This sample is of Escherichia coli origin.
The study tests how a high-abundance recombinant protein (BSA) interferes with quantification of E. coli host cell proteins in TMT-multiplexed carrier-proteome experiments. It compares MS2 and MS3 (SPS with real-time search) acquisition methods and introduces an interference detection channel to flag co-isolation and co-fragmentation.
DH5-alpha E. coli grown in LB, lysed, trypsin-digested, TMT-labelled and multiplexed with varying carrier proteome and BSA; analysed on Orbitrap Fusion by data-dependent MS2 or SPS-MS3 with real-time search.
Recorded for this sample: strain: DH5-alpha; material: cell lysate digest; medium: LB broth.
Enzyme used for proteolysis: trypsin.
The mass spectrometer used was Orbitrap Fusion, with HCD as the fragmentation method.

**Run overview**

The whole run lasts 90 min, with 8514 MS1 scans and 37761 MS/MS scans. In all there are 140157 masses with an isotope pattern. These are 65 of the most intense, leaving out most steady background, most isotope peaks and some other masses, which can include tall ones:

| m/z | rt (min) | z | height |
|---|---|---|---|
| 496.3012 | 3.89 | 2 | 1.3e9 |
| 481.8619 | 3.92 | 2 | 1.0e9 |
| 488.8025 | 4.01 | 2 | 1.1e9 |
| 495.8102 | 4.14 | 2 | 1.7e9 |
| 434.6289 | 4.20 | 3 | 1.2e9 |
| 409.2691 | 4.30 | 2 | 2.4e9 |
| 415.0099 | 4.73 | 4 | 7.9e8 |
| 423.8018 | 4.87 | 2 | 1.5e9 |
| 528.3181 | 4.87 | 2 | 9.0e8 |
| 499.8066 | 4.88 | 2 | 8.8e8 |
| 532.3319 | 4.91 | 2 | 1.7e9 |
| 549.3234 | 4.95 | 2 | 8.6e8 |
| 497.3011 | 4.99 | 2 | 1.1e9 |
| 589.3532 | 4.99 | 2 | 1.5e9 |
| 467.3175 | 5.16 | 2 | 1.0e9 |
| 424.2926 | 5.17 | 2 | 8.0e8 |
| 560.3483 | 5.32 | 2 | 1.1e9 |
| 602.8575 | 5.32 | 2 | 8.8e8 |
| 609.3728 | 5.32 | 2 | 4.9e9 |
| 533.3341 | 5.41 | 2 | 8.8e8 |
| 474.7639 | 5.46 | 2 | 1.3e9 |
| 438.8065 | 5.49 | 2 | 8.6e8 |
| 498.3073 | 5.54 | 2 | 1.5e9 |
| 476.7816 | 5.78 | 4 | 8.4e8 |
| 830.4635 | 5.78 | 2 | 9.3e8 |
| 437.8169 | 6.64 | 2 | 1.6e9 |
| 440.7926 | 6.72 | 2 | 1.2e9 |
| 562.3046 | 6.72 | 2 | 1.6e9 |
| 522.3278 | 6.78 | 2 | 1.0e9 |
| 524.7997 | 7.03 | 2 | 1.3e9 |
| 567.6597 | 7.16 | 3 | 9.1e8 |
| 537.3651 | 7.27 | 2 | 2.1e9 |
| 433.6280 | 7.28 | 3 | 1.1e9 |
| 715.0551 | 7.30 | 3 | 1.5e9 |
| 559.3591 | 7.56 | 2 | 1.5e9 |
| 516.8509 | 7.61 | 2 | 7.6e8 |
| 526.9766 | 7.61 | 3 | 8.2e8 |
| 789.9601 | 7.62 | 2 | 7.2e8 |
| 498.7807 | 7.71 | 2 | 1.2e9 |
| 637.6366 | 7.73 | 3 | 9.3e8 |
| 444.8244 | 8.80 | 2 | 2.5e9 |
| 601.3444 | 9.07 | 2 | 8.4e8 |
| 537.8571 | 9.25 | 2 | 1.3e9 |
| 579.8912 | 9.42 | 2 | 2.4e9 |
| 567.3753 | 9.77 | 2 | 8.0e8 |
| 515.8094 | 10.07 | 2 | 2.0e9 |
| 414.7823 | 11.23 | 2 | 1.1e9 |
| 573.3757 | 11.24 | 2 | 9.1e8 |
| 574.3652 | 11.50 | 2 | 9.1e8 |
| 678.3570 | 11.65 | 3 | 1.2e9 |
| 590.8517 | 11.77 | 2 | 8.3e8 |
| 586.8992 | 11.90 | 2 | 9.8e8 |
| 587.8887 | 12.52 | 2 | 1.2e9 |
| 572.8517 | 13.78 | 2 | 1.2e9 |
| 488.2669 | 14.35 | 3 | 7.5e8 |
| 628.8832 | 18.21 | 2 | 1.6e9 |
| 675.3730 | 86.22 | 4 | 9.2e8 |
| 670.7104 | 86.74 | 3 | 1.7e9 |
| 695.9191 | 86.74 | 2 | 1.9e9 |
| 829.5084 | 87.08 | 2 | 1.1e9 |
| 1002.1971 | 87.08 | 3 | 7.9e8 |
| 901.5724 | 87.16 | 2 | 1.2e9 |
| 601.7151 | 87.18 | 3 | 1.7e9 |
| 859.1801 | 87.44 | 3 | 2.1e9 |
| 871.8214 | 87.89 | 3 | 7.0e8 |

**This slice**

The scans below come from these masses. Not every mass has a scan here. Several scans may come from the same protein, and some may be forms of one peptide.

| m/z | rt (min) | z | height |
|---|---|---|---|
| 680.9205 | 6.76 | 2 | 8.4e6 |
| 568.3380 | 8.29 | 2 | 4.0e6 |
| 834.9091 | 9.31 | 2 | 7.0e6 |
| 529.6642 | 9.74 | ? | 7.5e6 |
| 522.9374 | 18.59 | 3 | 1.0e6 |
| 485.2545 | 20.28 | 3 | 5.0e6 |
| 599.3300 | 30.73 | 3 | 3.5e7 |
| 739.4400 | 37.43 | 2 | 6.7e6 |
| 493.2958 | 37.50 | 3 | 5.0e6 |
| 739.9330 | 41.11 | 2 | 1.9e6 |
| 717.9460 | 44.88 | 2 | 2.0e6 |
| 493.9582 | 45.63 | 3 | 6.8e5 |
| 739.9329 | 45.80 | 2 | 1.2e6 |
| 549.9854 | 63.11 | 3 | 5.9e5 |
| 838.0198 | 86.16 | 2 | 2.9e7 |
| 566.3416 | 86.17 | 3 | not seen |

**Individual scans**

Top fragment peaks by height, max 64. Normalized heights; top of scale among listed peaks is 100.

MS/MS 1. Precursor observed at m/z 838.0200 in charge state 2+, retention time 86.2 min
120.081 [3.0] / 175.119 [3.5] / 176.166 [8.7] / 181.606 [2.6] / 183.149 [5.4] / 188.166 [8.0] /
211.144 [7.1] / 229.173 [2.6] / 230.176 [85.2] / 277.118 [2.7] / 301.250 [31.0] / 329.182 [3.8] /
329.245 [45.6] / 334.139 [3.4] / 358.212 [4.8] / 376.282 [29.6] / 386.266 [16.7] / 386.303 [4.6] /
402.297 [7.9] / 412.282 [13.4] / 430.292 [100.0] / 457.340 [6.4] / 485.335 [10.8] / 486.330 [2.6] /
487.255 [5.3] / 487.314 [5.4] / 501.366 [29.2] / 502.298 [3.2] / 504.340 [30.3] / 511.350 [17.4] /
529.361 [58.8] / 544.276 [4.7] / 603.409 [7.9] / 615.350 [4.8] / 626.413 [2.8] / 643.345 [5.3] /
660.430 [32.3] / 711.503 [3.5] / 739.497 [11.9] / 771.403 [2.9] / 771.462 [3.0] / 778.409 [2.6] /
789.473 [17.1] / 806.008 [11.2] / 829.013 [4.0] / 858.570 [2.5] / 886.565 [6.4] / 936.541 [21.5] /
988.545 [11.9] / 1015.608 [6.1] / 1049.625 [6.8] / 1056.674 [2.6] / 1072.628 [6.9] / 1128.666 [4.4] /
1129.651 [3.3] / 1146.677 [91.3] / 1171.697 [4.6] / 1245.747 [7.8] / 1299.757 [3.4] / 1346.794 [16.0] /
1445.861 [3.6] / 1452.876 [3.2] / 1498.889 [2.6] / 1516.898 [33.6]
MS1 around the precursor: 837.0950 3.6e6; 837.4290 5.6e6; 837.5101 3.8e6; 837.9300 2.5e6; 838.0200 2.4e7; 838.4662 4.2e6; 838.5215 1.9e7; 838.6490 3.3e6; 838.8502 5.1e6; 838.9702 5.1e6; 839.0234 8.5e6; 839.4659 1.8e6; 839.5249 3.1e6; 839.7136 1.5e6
Identified fragments: 120.08: immonium F | 183.15: int. PL-CO | 211.14: int. PL | 277.12: int. FE | 301.25: a1 | 329.25: b1 | 334.14: int. FEG | 358.21: int. PLF | 376.28: y1 | 402.30: a2 | 412.28: b2-H2O | 430.29: b2 | 486.33: y2-H2O | 487.26: int. PLFE | 487.31: y2-NH3 | 501.37: a3 | 504.34: y2 | 511.35: b3-H2O | 529.36: b3 | 544.28: int. PLFEG | 603.41: y3 | 626.41: b4 | 643.35: int. PLFEGV | 660.43: y4 | 711.50: a5 | 739.50: b5 | 771.46: y5-H2O | 789.47: y5 | 829.01: precursor-H2O 2+ | 858.57: a6 | 886.57: b6 | 936.54: y6 | 1015.61: b7 | 1049.63: y7 | 1072.63: b8 | 1128.67: y8-H2O | 1129.65: y8-NH3 | 1146.68: y8 | 1171.70: b9 | 1245.75: y9 | 1299.76: b10 | 1346.79: y10
Matches: {"[TMT6plex]-VTVPLFEGVQK[TMT6plex]": 0.99}
From: Thiol:disulfide interchange protein DsbA (dsbA, P0AEG5)

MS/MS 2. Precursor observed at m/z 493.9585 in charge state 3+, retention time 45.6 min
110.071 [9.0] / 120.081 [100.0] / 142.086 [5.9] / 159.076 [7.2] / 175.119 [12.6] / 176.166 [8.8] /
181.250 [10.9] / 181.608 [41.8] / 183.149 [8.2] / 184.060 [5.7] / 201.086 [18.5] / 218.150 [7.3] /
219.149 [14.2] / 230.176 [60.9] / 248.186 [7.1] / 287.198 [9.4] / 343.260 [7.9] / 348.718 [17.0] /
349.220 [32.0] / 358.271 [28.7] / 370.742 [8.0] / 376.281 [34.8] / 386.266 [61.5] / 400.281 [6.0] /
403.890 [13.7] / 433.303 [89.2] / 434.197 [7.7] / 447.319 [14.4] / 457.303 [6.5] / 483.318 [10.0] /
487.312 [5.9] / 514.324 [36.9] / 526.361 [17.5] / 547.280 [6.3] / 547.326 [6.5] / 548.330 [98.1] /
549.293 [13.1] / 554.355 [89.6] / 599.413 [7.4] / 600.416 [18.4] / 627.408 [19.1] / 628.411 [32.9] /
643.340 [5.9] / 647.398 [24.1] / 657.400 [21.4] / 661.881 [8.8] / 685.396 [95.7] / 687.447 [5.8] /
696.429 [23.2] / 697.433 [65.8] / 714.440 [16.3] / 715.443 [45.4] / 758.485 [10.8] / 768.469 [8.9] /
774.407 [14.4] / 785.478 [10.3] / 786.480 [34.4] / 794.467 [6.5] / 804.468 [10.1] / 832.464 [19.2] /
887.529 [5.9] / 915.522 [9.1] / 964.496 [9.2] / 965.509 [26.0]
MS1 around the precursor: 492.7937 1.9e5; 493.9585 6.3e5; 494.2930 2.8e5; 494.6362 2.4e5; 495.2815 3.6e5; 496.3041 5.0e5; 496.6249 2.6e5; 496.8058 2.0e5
Identified fragments: 120.08: immonium F | 287.20: b1 | 358.27: a2 | 376.28: y1 | 386.27: b2 | 433.30: y2 | 483.32: b3 | 526.36: a4 | 548.33: y3 | 554.36: b4 | 647.40: y4 | 657.40: a5 | 685.40: b5 | 794.47: y5 | 804.47: a6 | 832.46: b6
Matches: {"[TMT6plex]-GVPAMFVN[Deamidated]GK[TMT6plex] with an M+1 precursor": 0.90}
From: Thiol:disulfide interchange protein DsbA (dsbA, P0AEG5)

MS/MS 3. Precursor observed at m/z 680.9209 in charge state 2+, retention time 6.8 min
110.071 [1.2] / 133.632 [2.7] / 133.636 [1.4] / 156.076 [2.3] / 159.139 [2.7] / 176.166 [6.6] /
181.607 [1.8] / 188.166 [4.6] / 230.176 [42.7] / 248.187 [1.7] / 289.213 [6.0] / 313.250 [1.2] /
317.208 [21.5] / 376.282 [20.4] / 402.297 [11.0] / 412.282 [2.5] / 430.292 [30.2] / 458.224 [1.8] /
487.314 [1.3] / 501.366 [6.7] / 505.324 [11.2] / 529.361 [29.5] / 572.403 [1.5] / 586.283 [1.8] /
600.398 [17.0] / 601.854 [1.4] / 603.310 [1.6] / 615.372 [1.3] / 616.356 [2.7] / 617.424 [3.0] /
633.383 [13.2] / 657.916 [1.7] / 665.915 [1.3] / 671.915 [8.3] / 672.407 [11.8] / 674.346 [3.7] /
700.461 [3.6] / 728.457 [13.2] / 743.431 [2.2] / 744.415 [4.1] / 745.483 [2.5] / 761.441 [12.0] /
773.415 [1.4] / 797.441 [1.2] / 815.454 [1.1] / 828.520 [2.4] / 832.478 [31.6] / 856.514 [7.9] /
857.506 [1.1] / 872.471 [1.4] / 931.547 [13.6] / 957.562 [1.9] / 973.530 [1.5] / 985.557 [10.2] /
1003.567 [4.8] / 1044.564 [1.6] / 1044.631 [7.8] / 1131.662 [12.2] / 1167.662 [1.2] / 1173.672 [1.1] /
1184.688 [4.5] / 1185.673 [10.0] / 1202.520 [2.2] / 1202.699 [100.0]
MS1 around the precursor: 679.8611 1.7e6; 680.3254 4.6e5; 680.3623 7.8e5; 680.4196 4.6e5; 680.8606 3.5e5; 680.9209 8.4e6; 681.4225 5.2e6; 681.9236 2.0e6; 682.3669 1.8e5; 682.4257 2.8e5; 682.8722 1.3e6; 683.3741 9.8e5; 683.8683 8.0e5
Identified fragments: 289.21: a1 | 317.21: b1 | 376.28: y1 | 402.30: a2 | 412.28: b2-H2O | 430.29: b2 | 487.31: y2-H2O | 501.37: a3 | 505.32: y2 | 529.36: b3 | 572.40: a4 | 600.40: b4 | 615.37: y3-H2O | 616.36: y3-NH3 | 633.38: y3 | 671.92: precursor-H2O 2+ | 672.41: precursor-NH3 2+ | 700.46: a5 | 728.46: b5 | 743.43: y4-H2O | 744.42: y4-NH3 | 761.44: y4 | 815.45: y5-NH3 | 828.52: a6 | 832.48: y5 | 856.51: b6 | 931.55: y6 | 957.56: a7 | 985.56: b7 | 1044.63: y7
Matches: {"[TMT6plex]-SLVAQQEK[TMT6plex]": 0.99}
From: Thiol:disulfide interchange protein DsbA (dsbA, P0AEG5)

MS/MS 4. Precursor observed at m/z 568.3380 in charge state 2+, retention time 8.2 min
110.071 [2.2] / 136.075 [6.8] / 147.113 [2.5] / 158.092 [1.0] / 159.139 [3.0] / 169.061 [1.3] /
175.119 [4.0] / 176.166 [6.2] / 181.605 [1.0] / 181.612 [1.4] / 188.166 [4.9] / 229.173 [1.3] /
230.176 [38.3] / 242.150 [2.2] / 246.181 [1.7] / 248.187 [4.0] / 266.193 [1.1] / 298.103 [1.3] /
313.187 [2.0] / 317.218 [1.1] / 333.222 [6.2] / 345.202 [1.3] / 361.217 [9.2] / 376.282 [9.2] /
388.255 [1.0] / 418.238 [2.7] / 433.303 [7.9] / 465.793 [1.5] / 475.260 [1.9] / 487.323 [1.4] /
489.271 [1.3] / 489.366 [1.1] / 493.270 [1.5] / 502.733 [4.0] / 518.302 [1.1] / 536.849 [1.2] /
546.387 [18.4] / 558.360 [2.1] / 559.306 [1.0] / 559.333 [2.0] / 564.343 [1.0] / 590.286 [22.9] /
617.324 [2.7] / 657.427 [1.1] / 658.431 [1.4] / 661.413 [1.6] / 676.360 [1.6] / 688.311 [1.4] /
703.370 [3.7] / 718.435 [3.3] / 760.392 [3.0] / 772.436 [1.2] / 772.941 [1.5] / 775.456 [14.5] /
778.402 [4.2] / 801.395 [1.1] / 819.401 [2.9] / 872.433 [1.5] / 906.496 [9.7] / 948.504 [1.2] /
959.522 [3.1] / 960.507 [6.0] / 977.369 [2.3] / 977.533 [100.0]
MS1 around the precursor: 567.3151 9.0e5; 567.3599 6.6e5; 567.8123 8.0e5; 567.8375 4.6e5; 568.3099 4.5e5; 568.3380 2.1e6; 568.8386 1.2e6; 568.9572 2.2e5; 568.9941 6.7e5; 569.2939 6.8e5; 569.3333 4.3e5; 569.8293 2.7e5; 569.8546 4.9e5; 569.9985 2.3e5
Identified fragments: 333.22: a1 | 361.22: b1 | 376.28: y1 | 418.24: b2 | 433.30: y2 | 475.26: b3 | 546.39: y3 | 559.33: precursor-H2O 2+ | 590.29: b4 | 661.41: y4 | 703.37: b5 | 718.44: y5 | 760.39: b6 | 775.46: y6
Matches: {"[TMT6plex]-MGGDLGK[TMT6plex]": 0.99}
From: Thiol:disulfide interchange protein DsbA (dsbA, P0AEG5)

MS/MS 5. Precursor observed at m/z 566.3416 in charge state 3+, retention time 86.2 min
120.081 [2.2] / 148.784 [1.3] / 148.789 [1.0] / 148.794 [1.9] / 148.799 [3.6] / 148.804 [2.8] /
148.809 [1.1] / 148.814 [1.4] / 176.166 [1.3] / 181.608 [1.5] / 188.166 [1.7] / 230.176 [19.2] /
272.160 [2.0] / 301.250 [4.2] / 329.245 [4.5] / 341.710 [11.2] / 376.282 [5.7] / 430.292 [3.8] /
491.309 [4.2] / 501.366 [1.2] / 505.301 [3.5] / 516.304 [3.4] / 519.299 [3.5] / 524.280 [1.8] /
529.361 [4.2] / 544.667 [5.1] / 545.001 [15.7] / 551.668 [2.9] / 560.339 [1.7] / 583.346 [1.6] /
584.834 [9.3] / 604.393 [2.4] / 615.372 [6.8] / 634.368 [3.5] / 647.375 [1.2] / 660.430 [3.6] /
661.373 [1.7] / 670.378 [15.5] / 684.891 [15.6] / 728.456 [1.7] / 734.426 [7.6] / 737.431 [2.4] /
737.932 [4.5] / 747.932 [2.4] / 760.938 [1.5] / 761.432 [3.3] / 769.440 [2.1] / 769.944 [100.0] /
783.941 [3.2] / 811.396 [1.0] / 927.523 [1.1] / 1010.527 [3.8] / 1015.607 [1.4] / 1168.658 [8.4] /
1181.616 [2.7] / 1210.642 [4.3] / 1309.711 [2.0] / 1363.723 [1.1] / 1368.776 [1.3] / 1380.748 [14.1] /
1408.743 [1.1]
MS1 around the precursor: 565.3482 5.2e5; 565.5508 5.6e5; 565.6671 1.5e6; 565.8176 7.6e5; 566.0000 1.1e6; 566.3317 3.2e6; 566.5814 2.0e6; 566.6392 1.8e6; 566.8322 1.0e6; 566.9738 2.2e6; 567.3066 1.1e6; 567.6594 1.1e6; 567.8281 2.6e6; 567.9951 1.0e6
Relative to scan 1, the neutral mass is about 21.98 Da heavier. Recurring here: that scan's b1, b2, b3, y1 and y4. Moved by the same mass: scan 1's y8 to 1168.66, y10 to 1368.78.
Identified fragments: 120.08: immonium F | 301.25: a1 | 329.25: b1 | 376.28: y1 | 430.29: b2 | 501.37: a3 | 529.36: b3 | 560.34: precursor-H2O 3+ | 584.83: y8 2+ | 634.37: y9 2+ | 660.43: y4 | 684.89: y10 2+ | 1168.66: y8 | 1368.78: y10
Matches: {"[TMT6plex]-VTVPLFEGVQK[TMT6plex] plus a sodium ion in place of a proton (+21.982 Da), site not determined": 0.90}
From: Thiol:disulfide interchange protein DsbA (dsbA, P0AEG5)

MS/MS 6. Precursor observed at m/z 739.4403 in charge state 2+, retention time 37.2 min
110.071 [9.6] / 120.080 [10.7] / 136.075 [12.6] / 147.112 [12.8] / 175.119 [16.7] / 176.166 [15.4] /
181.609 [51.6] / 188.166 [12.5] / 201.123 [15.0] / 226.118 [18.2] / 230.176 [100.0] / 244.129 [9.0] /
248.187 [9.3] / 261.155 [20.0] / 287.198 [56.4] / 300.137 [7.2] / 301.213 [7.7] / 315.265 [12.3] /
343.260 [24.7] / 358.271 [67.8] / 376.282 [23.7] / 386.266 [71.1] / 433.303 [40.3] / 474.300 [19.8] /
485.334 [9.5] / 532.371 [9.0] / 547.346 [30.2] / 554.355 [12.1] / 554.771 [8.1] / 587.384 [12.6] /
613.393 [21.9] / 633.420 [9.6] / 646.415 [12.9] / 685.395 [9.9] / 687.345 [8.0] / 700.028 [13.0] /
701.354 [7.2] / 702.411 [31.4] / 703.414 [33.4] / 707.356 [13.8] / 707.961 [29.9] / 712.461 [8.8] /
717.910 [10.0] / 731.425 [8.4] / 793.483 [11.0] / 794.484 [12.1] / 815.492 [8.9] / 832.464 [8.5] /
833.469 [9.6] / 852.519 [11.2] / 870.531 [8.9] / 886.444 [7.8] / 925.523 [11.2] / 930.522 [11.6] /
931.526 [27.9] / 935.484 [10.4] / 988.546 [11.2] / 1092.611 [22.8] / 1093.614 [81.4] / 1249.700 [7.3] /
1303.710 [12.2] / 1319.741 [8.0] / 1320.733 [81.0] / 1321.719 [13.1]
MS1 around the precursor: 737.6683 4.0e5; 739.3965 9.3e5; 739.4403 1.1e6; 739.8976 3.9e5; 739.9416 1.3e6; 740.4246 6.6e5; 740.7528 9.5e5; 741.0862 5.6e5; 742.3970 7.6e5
Identified fragments: 120.08: immonium F | 287.20: b1 | 358.27: a2 | 376.28: y1 | 386.27: b2 | 433.30: y2 | 547.35: y3 | 554.36: b4 | 646.42: y4 | 685.40: b5 | 793.48: y5 | 832.46: b6 | 931.53: b7 | 1092.61: y8
Matches: {"[TMT6plex]-GVPAMFVNGK[TMT6plex]": 0.99}
From: Thiol:disulfide interchange protein DsbA (dsbA, P0AEG5)
Apparently also in the isolation window: [TMT6plex]-AIAQVGTISANSDETVGK[TMT6plex], charge 3, m/z 740.42; its peaks: 485.33: b3 | 532.37: y3 | 613.39: b4 | 633.42: y4 | 712.46: b5 | 870.53: b7

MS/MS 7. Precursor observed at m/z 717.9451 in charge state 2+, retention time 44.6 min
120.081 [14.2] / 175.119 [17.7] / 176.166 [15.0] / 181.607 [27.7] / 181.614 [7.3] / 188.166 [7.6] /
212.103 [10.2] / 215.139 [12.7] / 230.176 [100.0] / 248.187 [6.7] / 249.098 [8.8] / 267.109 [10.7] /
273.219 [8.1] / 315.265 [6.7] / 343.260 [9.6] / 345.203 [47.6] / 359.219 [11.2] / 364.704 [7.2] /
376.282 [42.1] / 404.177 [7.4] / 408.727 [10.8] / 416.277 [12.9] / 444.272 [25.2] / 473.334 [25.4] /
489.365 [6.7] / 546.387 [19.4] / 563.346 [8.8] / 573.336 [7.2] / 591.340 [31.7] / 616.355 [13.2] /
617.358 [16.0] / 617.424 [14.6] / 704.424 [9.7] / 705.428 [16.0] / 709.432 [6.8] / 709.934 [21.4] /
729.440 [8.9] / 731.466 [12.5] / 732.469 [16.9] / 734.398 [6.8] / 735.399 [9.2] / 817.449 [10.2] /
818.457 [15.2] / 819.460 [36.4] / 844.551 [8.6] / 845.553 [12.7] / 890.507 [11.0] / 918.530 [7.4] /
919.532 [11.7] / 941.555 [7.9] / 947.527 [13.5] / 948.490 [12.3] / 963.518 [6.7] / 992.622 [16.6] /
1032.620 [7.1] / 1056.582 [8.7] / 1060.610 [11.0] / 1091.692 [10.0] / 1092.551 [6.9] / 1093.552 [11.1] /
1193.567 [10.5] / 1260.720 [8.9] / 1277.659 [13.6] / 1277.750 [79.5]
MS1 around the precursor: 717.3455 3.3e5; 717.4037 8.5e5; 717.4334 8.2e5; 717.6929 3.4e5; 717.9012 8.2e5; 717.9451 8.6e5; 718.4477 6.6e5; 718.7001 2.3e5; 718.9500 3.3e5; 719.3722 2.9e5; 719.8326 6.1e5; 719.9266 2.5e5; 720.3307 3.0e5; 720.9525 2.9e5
Identified fragments: 120.08: immonium F | 345.20: b1 | 376.28: y1 | 416.28: a2 | 444.27: b2 | 489.37: y2 | 546.39: y3 | 563.35: a3 | 573.34: b3-H2O | 591.34: b3 | 617.42: y4 | 704.42: b4 | 709.43: precursor-NH3 2+ | 731.47: y5 | 818.46: b5 | 844.55: y6
Matches: {"[TMT6plex]-DVFINAGIK[TMT6plex]": 0.99}
From: Thiol:disulfide interchange protein DsbA (dsbA, P0AEG5)

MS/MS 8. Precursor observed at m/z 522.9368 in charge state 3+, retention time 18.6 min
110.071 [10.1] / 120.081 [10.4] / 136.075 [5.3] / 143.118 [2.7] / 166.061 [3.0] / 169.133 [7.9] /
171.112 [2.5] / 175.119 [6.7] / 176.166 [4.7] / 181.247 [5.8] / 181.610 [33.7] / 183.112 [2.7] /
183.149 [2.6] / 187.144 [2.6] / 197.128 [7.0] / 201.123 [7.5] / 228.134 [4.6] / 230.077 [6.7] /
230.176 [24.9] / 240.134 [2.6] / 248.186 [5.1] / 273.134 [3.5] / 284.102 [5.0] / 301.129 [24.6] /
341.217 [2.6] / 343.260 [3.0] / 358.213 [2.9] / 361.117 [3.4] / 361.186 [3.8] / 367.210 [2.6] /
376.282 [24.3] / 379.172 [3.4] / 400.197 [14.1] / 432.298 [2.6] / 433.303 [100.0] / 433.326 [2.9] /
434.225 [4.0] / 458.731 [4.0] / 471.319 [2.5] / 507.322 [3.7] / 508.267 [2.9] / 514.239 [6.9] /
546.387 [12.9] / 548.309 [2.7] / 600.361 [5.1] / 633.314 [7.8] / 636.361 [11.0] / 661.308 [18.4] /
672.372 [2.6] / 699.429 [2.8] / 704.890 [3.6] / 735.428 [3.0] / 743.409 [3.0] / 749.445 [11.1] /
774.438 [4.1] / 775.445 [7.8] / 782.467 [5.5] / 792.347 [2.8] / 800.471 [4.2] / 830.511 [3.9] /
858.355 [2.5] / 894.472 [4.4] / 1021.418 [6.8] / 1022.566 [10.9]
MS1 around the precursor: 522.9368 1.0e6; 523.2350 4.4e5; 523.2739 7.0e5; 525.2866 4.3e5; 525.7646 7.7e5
Compared with scan 4, this peptide measures about 431.13 Da heavier. Shared peaks include scan 4's y3 and y6. Shifted by that mass: scan 4's b1 to 792.35 (b6 here), b4 to 1021.42 (b9 here).
Identified fragments: 110.07: immonium H | 120.08: immonium F | 136.08: immonium Y | 143.12: int. LG-CO | 171.11: int. LG | 230.08: int. GGD | 273.13: a2 | 301.13: b2 | 361.12: int. MGGD | 361.19: int. VNF | 400.20: b3 | 514.24: b4 | 546.39: y3 | 633.31: a5 | 661.31: b5 | 775.45: y6 | 792.35: b6 | 1021.42: b9
Matches: {"YHVNFMGGDLGK[TMT6plex]": 0.99}
From: Thiol:disulfide interchange protein DsbA (dsbA, P0AEG5)

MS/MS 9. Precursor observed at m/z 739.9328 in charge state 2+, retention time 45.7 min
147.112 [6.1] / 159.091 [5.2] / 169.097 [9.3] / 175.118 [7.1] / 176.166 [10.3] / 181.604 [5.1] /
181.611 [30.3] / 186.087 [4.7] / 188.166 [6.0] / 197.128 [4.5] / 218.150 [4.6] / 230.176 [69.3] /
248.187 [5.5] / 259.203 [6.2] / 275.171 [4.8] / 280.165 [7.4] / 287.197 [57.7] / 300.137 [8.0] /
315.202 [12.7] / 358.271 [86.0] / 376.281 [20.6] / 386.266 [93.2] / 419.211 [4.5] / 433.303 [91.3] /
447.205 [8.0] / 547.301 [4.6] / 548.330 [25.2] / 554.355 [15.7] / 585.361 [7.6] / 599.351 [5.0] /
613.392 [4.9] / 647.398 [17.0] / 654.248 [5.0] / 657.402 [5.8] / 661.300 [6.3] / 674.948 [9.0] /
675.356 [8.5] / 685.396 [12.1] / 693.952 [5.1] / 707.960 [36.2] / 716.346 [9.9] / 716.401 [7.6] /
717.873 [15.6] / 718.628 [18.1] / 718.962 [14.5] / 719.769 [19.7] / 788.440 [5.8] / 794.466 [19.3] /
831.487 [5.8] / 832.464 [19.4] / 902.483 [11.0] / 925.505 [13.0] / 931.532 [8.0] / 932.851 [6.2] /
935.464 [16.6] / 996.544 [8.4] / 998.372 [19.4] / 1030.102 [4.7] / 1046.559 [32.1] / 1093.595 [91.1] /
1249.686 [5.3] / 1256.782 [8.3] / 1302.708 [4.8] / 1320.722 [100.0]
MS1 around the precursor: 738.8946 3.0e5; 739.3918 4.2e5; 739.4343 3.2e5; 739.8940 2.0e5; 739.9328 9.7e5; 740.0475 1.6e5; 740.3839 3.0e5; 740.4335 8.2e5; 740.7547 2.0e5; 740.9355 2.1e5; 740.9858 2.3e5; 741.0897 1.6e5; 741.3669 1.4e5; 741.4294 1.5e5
Relative to scan 6, this peptide measures about 0.99 Da heavier. Shared peaks include that scan's b1, b2, b4, b5, b6, b7, y1 and y2. Shifted by that mass: that scan's y3 to 548.33, y4 to 647.40, y5 to 794.47, y8 to 1093.60.
Identified fragments: 169.10: int. PA | 197.13: int. VP | 259.20: a1 | 287.20: b1 | 300.14: int. PAM | 358.27: a2 | 376.28: y1 | 386.27: b2 | 433.30: y2 | 547.30: y8 2+ | 548.33: y3 | 554.36: b4 | 647.40: y4 | 657.40: a5 | 685.40: b5 | 794.47: y5 | 832.46: b6 | 925.51: y6 | 931.53: b7 | 996.54: y7 | 1046.56: b8 | 1093.60: y8
Matches: {"[TMT6plex]-GVPAMFVN[Deamidated]GK[TMT6plex]": 0.99}
From: Thiol:disulfide interchange protein DsbA (dsbA, P0AEG5)

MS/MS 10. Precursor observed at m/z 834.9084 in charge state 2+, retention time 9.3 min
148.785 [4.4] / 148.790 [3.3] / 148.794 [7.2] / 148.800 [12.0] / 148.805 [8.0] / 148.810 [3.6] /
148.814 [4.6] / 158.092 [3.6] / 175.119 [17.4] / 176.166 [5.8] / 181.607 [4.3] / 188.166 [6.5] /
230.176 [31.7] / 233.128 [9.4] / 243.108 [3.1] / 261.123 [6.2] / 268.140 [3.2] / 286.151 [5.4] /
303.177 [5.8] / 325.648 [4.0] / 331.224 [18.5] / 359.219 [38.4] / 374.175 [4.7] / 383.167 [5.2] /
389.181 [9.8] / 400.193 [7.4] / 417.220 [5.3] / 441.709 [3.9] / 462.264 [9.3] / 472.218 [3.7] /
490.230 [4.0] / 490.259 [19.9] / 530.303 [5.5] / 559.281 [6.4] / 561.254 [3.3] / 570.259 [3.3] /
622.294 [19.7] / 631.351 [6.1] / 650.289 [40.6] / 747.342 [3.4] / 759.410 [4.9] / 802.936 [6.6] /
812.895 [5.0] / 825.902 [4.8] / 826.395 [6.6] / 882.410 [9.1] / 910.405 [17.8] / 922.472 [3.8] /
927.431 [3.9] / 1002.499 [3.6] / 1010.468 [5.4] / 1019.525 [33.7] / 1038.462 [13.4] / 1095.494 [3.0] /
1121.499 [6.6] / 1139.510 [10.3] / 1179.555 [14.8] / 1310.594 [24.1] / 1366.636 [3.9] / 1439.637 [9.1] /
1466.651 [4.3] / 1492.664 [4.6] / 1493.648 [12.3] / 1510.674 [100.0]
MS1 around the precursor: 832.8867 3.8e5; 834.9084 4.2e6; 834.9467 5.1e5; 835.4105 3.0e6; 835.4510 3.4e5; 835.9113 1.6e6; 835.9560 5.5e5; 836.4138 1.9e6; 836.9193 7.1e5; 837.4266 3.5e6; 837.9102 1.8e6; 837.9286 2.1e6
Identified fragments: 158.09: y1-NH3 | 175.12: y1 | 233.13: int. PY-CO | 243.11: int. NQ | 261.12: int. PY | 286.15: y2-NH3 | 303.18: y2 | 389.18: int. PYQ | 400.19: y3-NH3 | 417.22: y3 | 490.23: int. PYQT | 530.30: y4 | 622.29: a3 | 631.35: y5 | 650.29: b3 | 747.34: b4 | 759.41: y6 | 825.90: precursor-H2O 2+ | 826.40: precursor-NH3 2+ | 882.41: a5 | 910.41: b5 | 922.47: y7 | 1002.50: y8-NH3 | 1010.47: a6 | 1019.53: y8 | 1038.46: b6 | 1121.50: b7-H2O | 1139.51: b7 | 1179.56: y9 | 1310.59: y10 | 1366.64: b9
Matches: {"[TMT6plex]-EMC[Carbamidomethyl]PYQTLNQR": 0.99}
From: Ribosome modulation factor (rmf, P0AFW3)

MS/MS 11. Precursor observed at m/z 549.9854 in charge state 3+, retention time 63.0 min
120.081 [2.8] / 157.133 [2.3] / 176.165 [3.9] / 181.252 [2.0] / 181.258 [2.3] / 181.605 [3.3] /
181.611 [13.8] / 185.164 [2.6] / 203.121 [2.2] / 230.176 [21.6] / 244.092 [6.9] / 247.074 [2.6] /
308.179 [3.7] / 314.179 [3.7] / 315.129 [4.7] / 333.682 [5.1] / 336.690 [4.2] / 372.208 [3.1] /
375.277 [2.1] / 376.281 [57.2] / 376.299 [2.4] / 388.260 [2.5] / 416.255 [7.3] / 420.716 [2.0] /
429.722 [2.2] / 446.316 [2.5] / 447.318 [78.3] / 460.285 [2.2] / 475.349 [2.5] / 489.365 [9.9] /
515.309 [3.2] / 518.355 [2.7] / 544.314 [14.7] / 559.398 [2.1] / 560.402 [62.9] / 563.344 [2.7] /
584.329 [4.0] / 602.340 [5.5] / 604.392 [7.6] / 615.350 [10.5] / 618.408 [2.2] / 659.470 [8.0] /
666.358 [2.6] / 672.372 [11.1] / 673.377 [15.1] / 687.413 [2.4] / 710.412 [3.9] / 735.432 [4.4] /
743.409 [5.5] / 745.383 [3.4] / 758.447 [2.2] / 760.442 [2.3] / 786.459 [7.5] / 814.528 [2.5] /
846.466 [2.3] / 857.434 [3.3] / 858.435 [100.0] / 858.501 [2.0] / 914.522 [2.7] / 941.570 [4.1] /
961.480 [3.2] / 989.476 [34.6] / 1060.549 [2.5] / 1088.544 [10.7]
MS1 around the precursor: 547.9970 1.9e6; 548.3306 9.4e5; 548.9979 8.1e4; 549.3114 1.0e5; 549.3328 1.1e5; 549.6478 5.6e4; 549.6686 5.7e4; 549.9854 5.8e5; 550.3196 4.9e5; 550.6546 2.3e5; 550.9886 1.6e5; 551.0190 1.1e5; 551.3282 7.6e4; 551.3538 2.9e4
Identified fragments: 376.28: y1 | 388.26: a1 | 416.26: b1 | 447.32: y2 | 544.31: b2 | 560.40: y3 | 615.35: b3 | 659.47: y4 | 672.37: b4 | 743.41: b5 | 858.44: b6 | 961.48: a7 | 989.48: b7 | 1060.55: a8 | 1088.54: b8
Matches: {"[TMT6plex]-WQAGADMVLAK[TMT6plex]": 0.99}
From: Prophage bactoprenol glucosyl transferase homolog (yfdH, P77293)

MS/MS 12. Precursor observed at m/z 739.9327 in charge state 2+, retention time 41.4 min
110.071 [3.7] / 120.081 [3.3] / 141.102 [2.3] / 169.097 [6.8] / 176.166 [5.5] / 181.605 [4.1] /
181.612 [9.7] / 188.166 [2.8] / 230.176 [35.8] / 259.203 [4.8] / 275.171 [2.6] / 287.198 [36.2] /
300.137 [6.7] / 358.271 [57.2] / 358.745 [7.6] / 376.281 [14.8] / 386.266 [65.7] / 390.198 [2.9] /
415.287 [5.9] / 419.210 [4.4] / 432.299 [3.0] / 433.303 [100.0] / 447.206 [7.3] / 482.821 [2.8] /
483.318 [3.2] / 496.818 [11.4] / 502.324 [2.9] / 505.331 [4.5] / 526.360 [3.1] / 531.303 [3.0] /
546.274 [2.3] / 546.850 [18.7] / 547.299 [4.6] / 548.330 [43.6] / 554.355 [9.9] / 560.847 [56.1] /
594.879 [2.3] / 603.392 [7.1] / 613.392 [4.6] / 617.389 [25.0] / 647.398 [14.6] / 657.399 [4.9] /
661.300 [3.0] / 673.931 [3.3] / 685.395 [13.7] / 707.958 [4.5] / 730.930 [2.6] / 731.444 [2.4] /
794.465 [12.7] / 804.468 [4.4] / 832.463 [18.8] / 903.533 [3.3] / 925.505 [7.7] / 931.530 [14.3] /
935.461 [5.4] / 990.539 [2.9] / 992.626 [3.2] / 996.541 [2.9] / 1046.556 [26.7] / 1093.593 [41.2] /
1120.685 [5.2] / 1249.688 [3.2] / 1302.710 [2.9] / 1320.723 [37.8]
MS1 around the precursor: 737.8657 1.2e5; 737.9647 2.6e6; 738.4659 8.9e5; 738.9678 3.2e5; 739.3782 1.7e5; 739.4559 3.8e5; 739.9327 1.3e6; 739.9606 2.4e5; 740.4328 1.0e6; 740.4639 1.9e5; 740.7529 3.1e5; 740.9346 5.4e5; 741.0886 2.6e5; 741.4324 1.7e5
The same precursor as scan 9, but 4 min earlier. Recurring here: scan 9's y2, y3, y4, y5, y6, y7, y8 and y8 2+.
Identified fragments: 120.08: immonium F | 141.10: int. PA-CO | 169.10: int. PA | 259.20: a1 | 287.20: b1 | 300.14: int. PAM | 358.27: a2 | 376.28: y1 | 386.27: b2 | 415.29: y2-H2O | 433.30: y2 | 447.21: int. PAMF | 483.32: b3 | 526.36: a4 | 531.30: y3-NH3 | 546.27: int. PAMFV | 547.30: y8 2+ | 548.33: y3 | 554.36: b4 | 647.40: y4 | 657.40: a5 | 685.40: b5 | 730.93: precursor-H2O 2+ | 794.47: y5 | 804.47: a6 | 832.46: b6 | 903.53: a7 | 925.51: y6 | 931.53: b7 | 996.54: y7 | 1046.56: b8 | 1093.59: y8
Matches: {"[TMT6plex]-GVPAMFVN[Deamidated]GK[TMT6plex]": 0.99}
From: Thiol:disulfide interchange protein DsbA (dsbA, P0AEG5)

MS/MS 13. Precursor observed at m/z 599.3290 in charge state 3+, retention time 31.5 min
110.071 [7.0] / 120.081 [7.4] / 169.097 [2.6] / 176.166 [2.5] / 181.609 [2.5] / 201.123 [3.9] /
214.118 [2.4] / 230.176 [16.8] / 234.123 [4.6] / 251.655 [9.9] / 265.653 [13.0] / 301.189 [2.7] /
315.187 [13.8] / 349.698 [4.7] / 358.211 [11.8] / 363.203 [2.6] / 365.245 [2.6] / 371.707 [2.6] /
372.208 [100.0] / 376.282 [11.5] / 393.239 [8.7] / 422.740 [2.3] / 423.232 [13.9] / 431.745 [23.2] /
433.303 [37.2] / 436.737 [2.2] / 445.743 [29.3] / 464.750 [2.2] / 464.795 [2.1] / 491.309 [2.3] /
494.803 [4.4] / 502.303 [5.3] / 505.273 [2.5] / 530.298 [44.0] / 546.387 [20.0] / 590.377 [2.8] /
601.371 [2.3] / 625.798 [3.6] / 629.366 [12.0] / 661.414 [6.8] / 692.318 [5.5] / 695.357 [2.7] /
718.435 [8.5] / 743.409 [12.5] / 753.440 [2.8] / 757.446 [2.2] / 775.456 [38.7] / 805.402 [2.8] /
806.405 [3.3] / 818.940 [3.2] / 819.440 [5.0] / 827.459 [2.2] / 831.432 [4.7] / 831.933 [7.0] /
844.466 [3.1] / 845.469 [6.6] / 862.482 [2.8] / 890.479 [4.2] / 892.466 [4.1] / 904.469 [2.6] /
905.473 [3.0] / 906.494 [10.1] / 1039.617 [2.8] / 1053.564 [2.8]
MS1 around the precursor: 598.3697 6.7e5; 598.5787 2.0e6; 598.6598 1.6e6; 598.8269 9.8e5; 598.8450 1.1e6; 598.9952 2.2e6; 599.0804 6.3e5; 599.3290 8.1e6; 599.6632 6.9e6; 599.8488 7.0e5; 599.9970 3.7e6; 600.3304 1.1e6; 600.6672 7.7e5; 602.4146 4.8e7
Relative to scan 8, the neutral mass is about 229.18 Da heavier. Recurring here: scan 8's y3 and y6. Moved by the same mass: scan 8's b2 to 530.30, b3 to 629.37, b4 to 743.41, b5 to 890.48.
Identified fragments: 110.07: immonium H | 120.08: immonium F | 214.12: int. VN | 265.65: b2 2+ | 315.19: b3 2+ | 363.20: b4-H2O 2+ | 365.25: a1 | 372.21: b4 2+ | 376.28: y1 | 393.24: b1 | 433.30: y2 | 436.74: b5-H2O 2+ | 445.74: b5 2+ | 502.30: a2 | 530.30: b2 | 546.39: y3 | 601.37: a3 | 625.80: b9 2+ | 629.37: b3 | 661.41: y4 | 718.44: y5 | 743.41: b4 | 757.45: y6-H2O | 775.46: y6 | 862.48: a5 | 890.48: b5 | 906.49: y7 | 1053.56: y8
Matches: {"[TMT6plex]-YHVNFMGGDLGK[TMT6plex]": 0.99}
From: Thiol:disulfide interchange protein DsbA (dsbA, P0AEG5)

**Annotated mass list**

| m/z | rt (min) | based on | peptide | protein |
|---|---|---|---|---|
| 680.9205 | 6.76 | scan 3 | [TMT6plex]-SLVAQQEK[TMT6plex] | dsbA |
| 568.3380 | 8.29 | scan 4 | [TMT6plex]-MGGDLGK[TMT6plex] | dsbA |
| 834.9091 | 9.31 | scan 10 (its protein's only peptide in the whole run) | [TMT6plex]-EMC[Carbamidomethyl]PYQTLNQR | rmf (rests on one peptide) |
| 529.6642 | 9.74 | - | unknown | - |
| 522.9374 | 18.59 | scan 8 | YHVNFMGGDLGK[TMT6plex] | dsbA |
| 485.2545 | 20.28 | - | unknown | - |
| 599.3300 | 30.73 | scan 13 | [TMT6plex]-YHVNFMGGDLGK[TMT6plex] | dsbA |
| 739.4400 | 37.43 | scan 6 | [TMT6plex]-GVPAMFVNGK[TMT6plex] | dsbA |
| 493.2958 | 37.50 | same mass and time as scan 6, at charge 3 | [TMT6plex]-GVPAMFVNGK[TMT6plex] | dsbA |
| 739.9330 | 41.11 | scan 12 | [TMT6plex]-GVPAMFVN[Deamidated]GK[TMT6plex] | dsbA |
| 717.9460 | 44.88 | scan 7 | [TMT6plex]-DVFINAGIK[TMT6plex] | dsbA |
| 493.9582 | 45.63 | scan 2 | [TMT6plex]-GVPAMFVN[Deamidated]GK[TMT6plex] with an M+1 precursor | dsbA |
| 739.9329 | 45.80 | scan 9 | [TMT6plex]-GVPAMFVN[Deamidated]GK[TMT6plex] | dsbA |
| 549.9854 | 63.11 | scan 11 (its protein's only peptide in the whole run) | [TMT6plex]-WQAGADMVLAK[TMT6plex] | yfdH (rests on one peptide) |
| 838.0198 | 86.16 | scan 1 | [TMT6plex]-VTVPLFEGVQK[TMT6plex] | dsbA |
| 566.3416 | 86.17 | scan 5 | [TMT6plex]-VTVPLFEGVQK[TMT6plex] with a sodium ion in place of a proton (+21.982 Da); the site is not settled | dsbA |

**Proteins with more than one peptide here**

- Scans 1, 2, 3, 4, 5, 6, 7, 8, 9, 12 and 13: 6 peptides of Thiol:disulfide interchange protein DsbA (dsbA, P0AEG5). These scans cover residues 78-89, 107-117, 129-137, 152-159 and 168-177 of its 208 residues.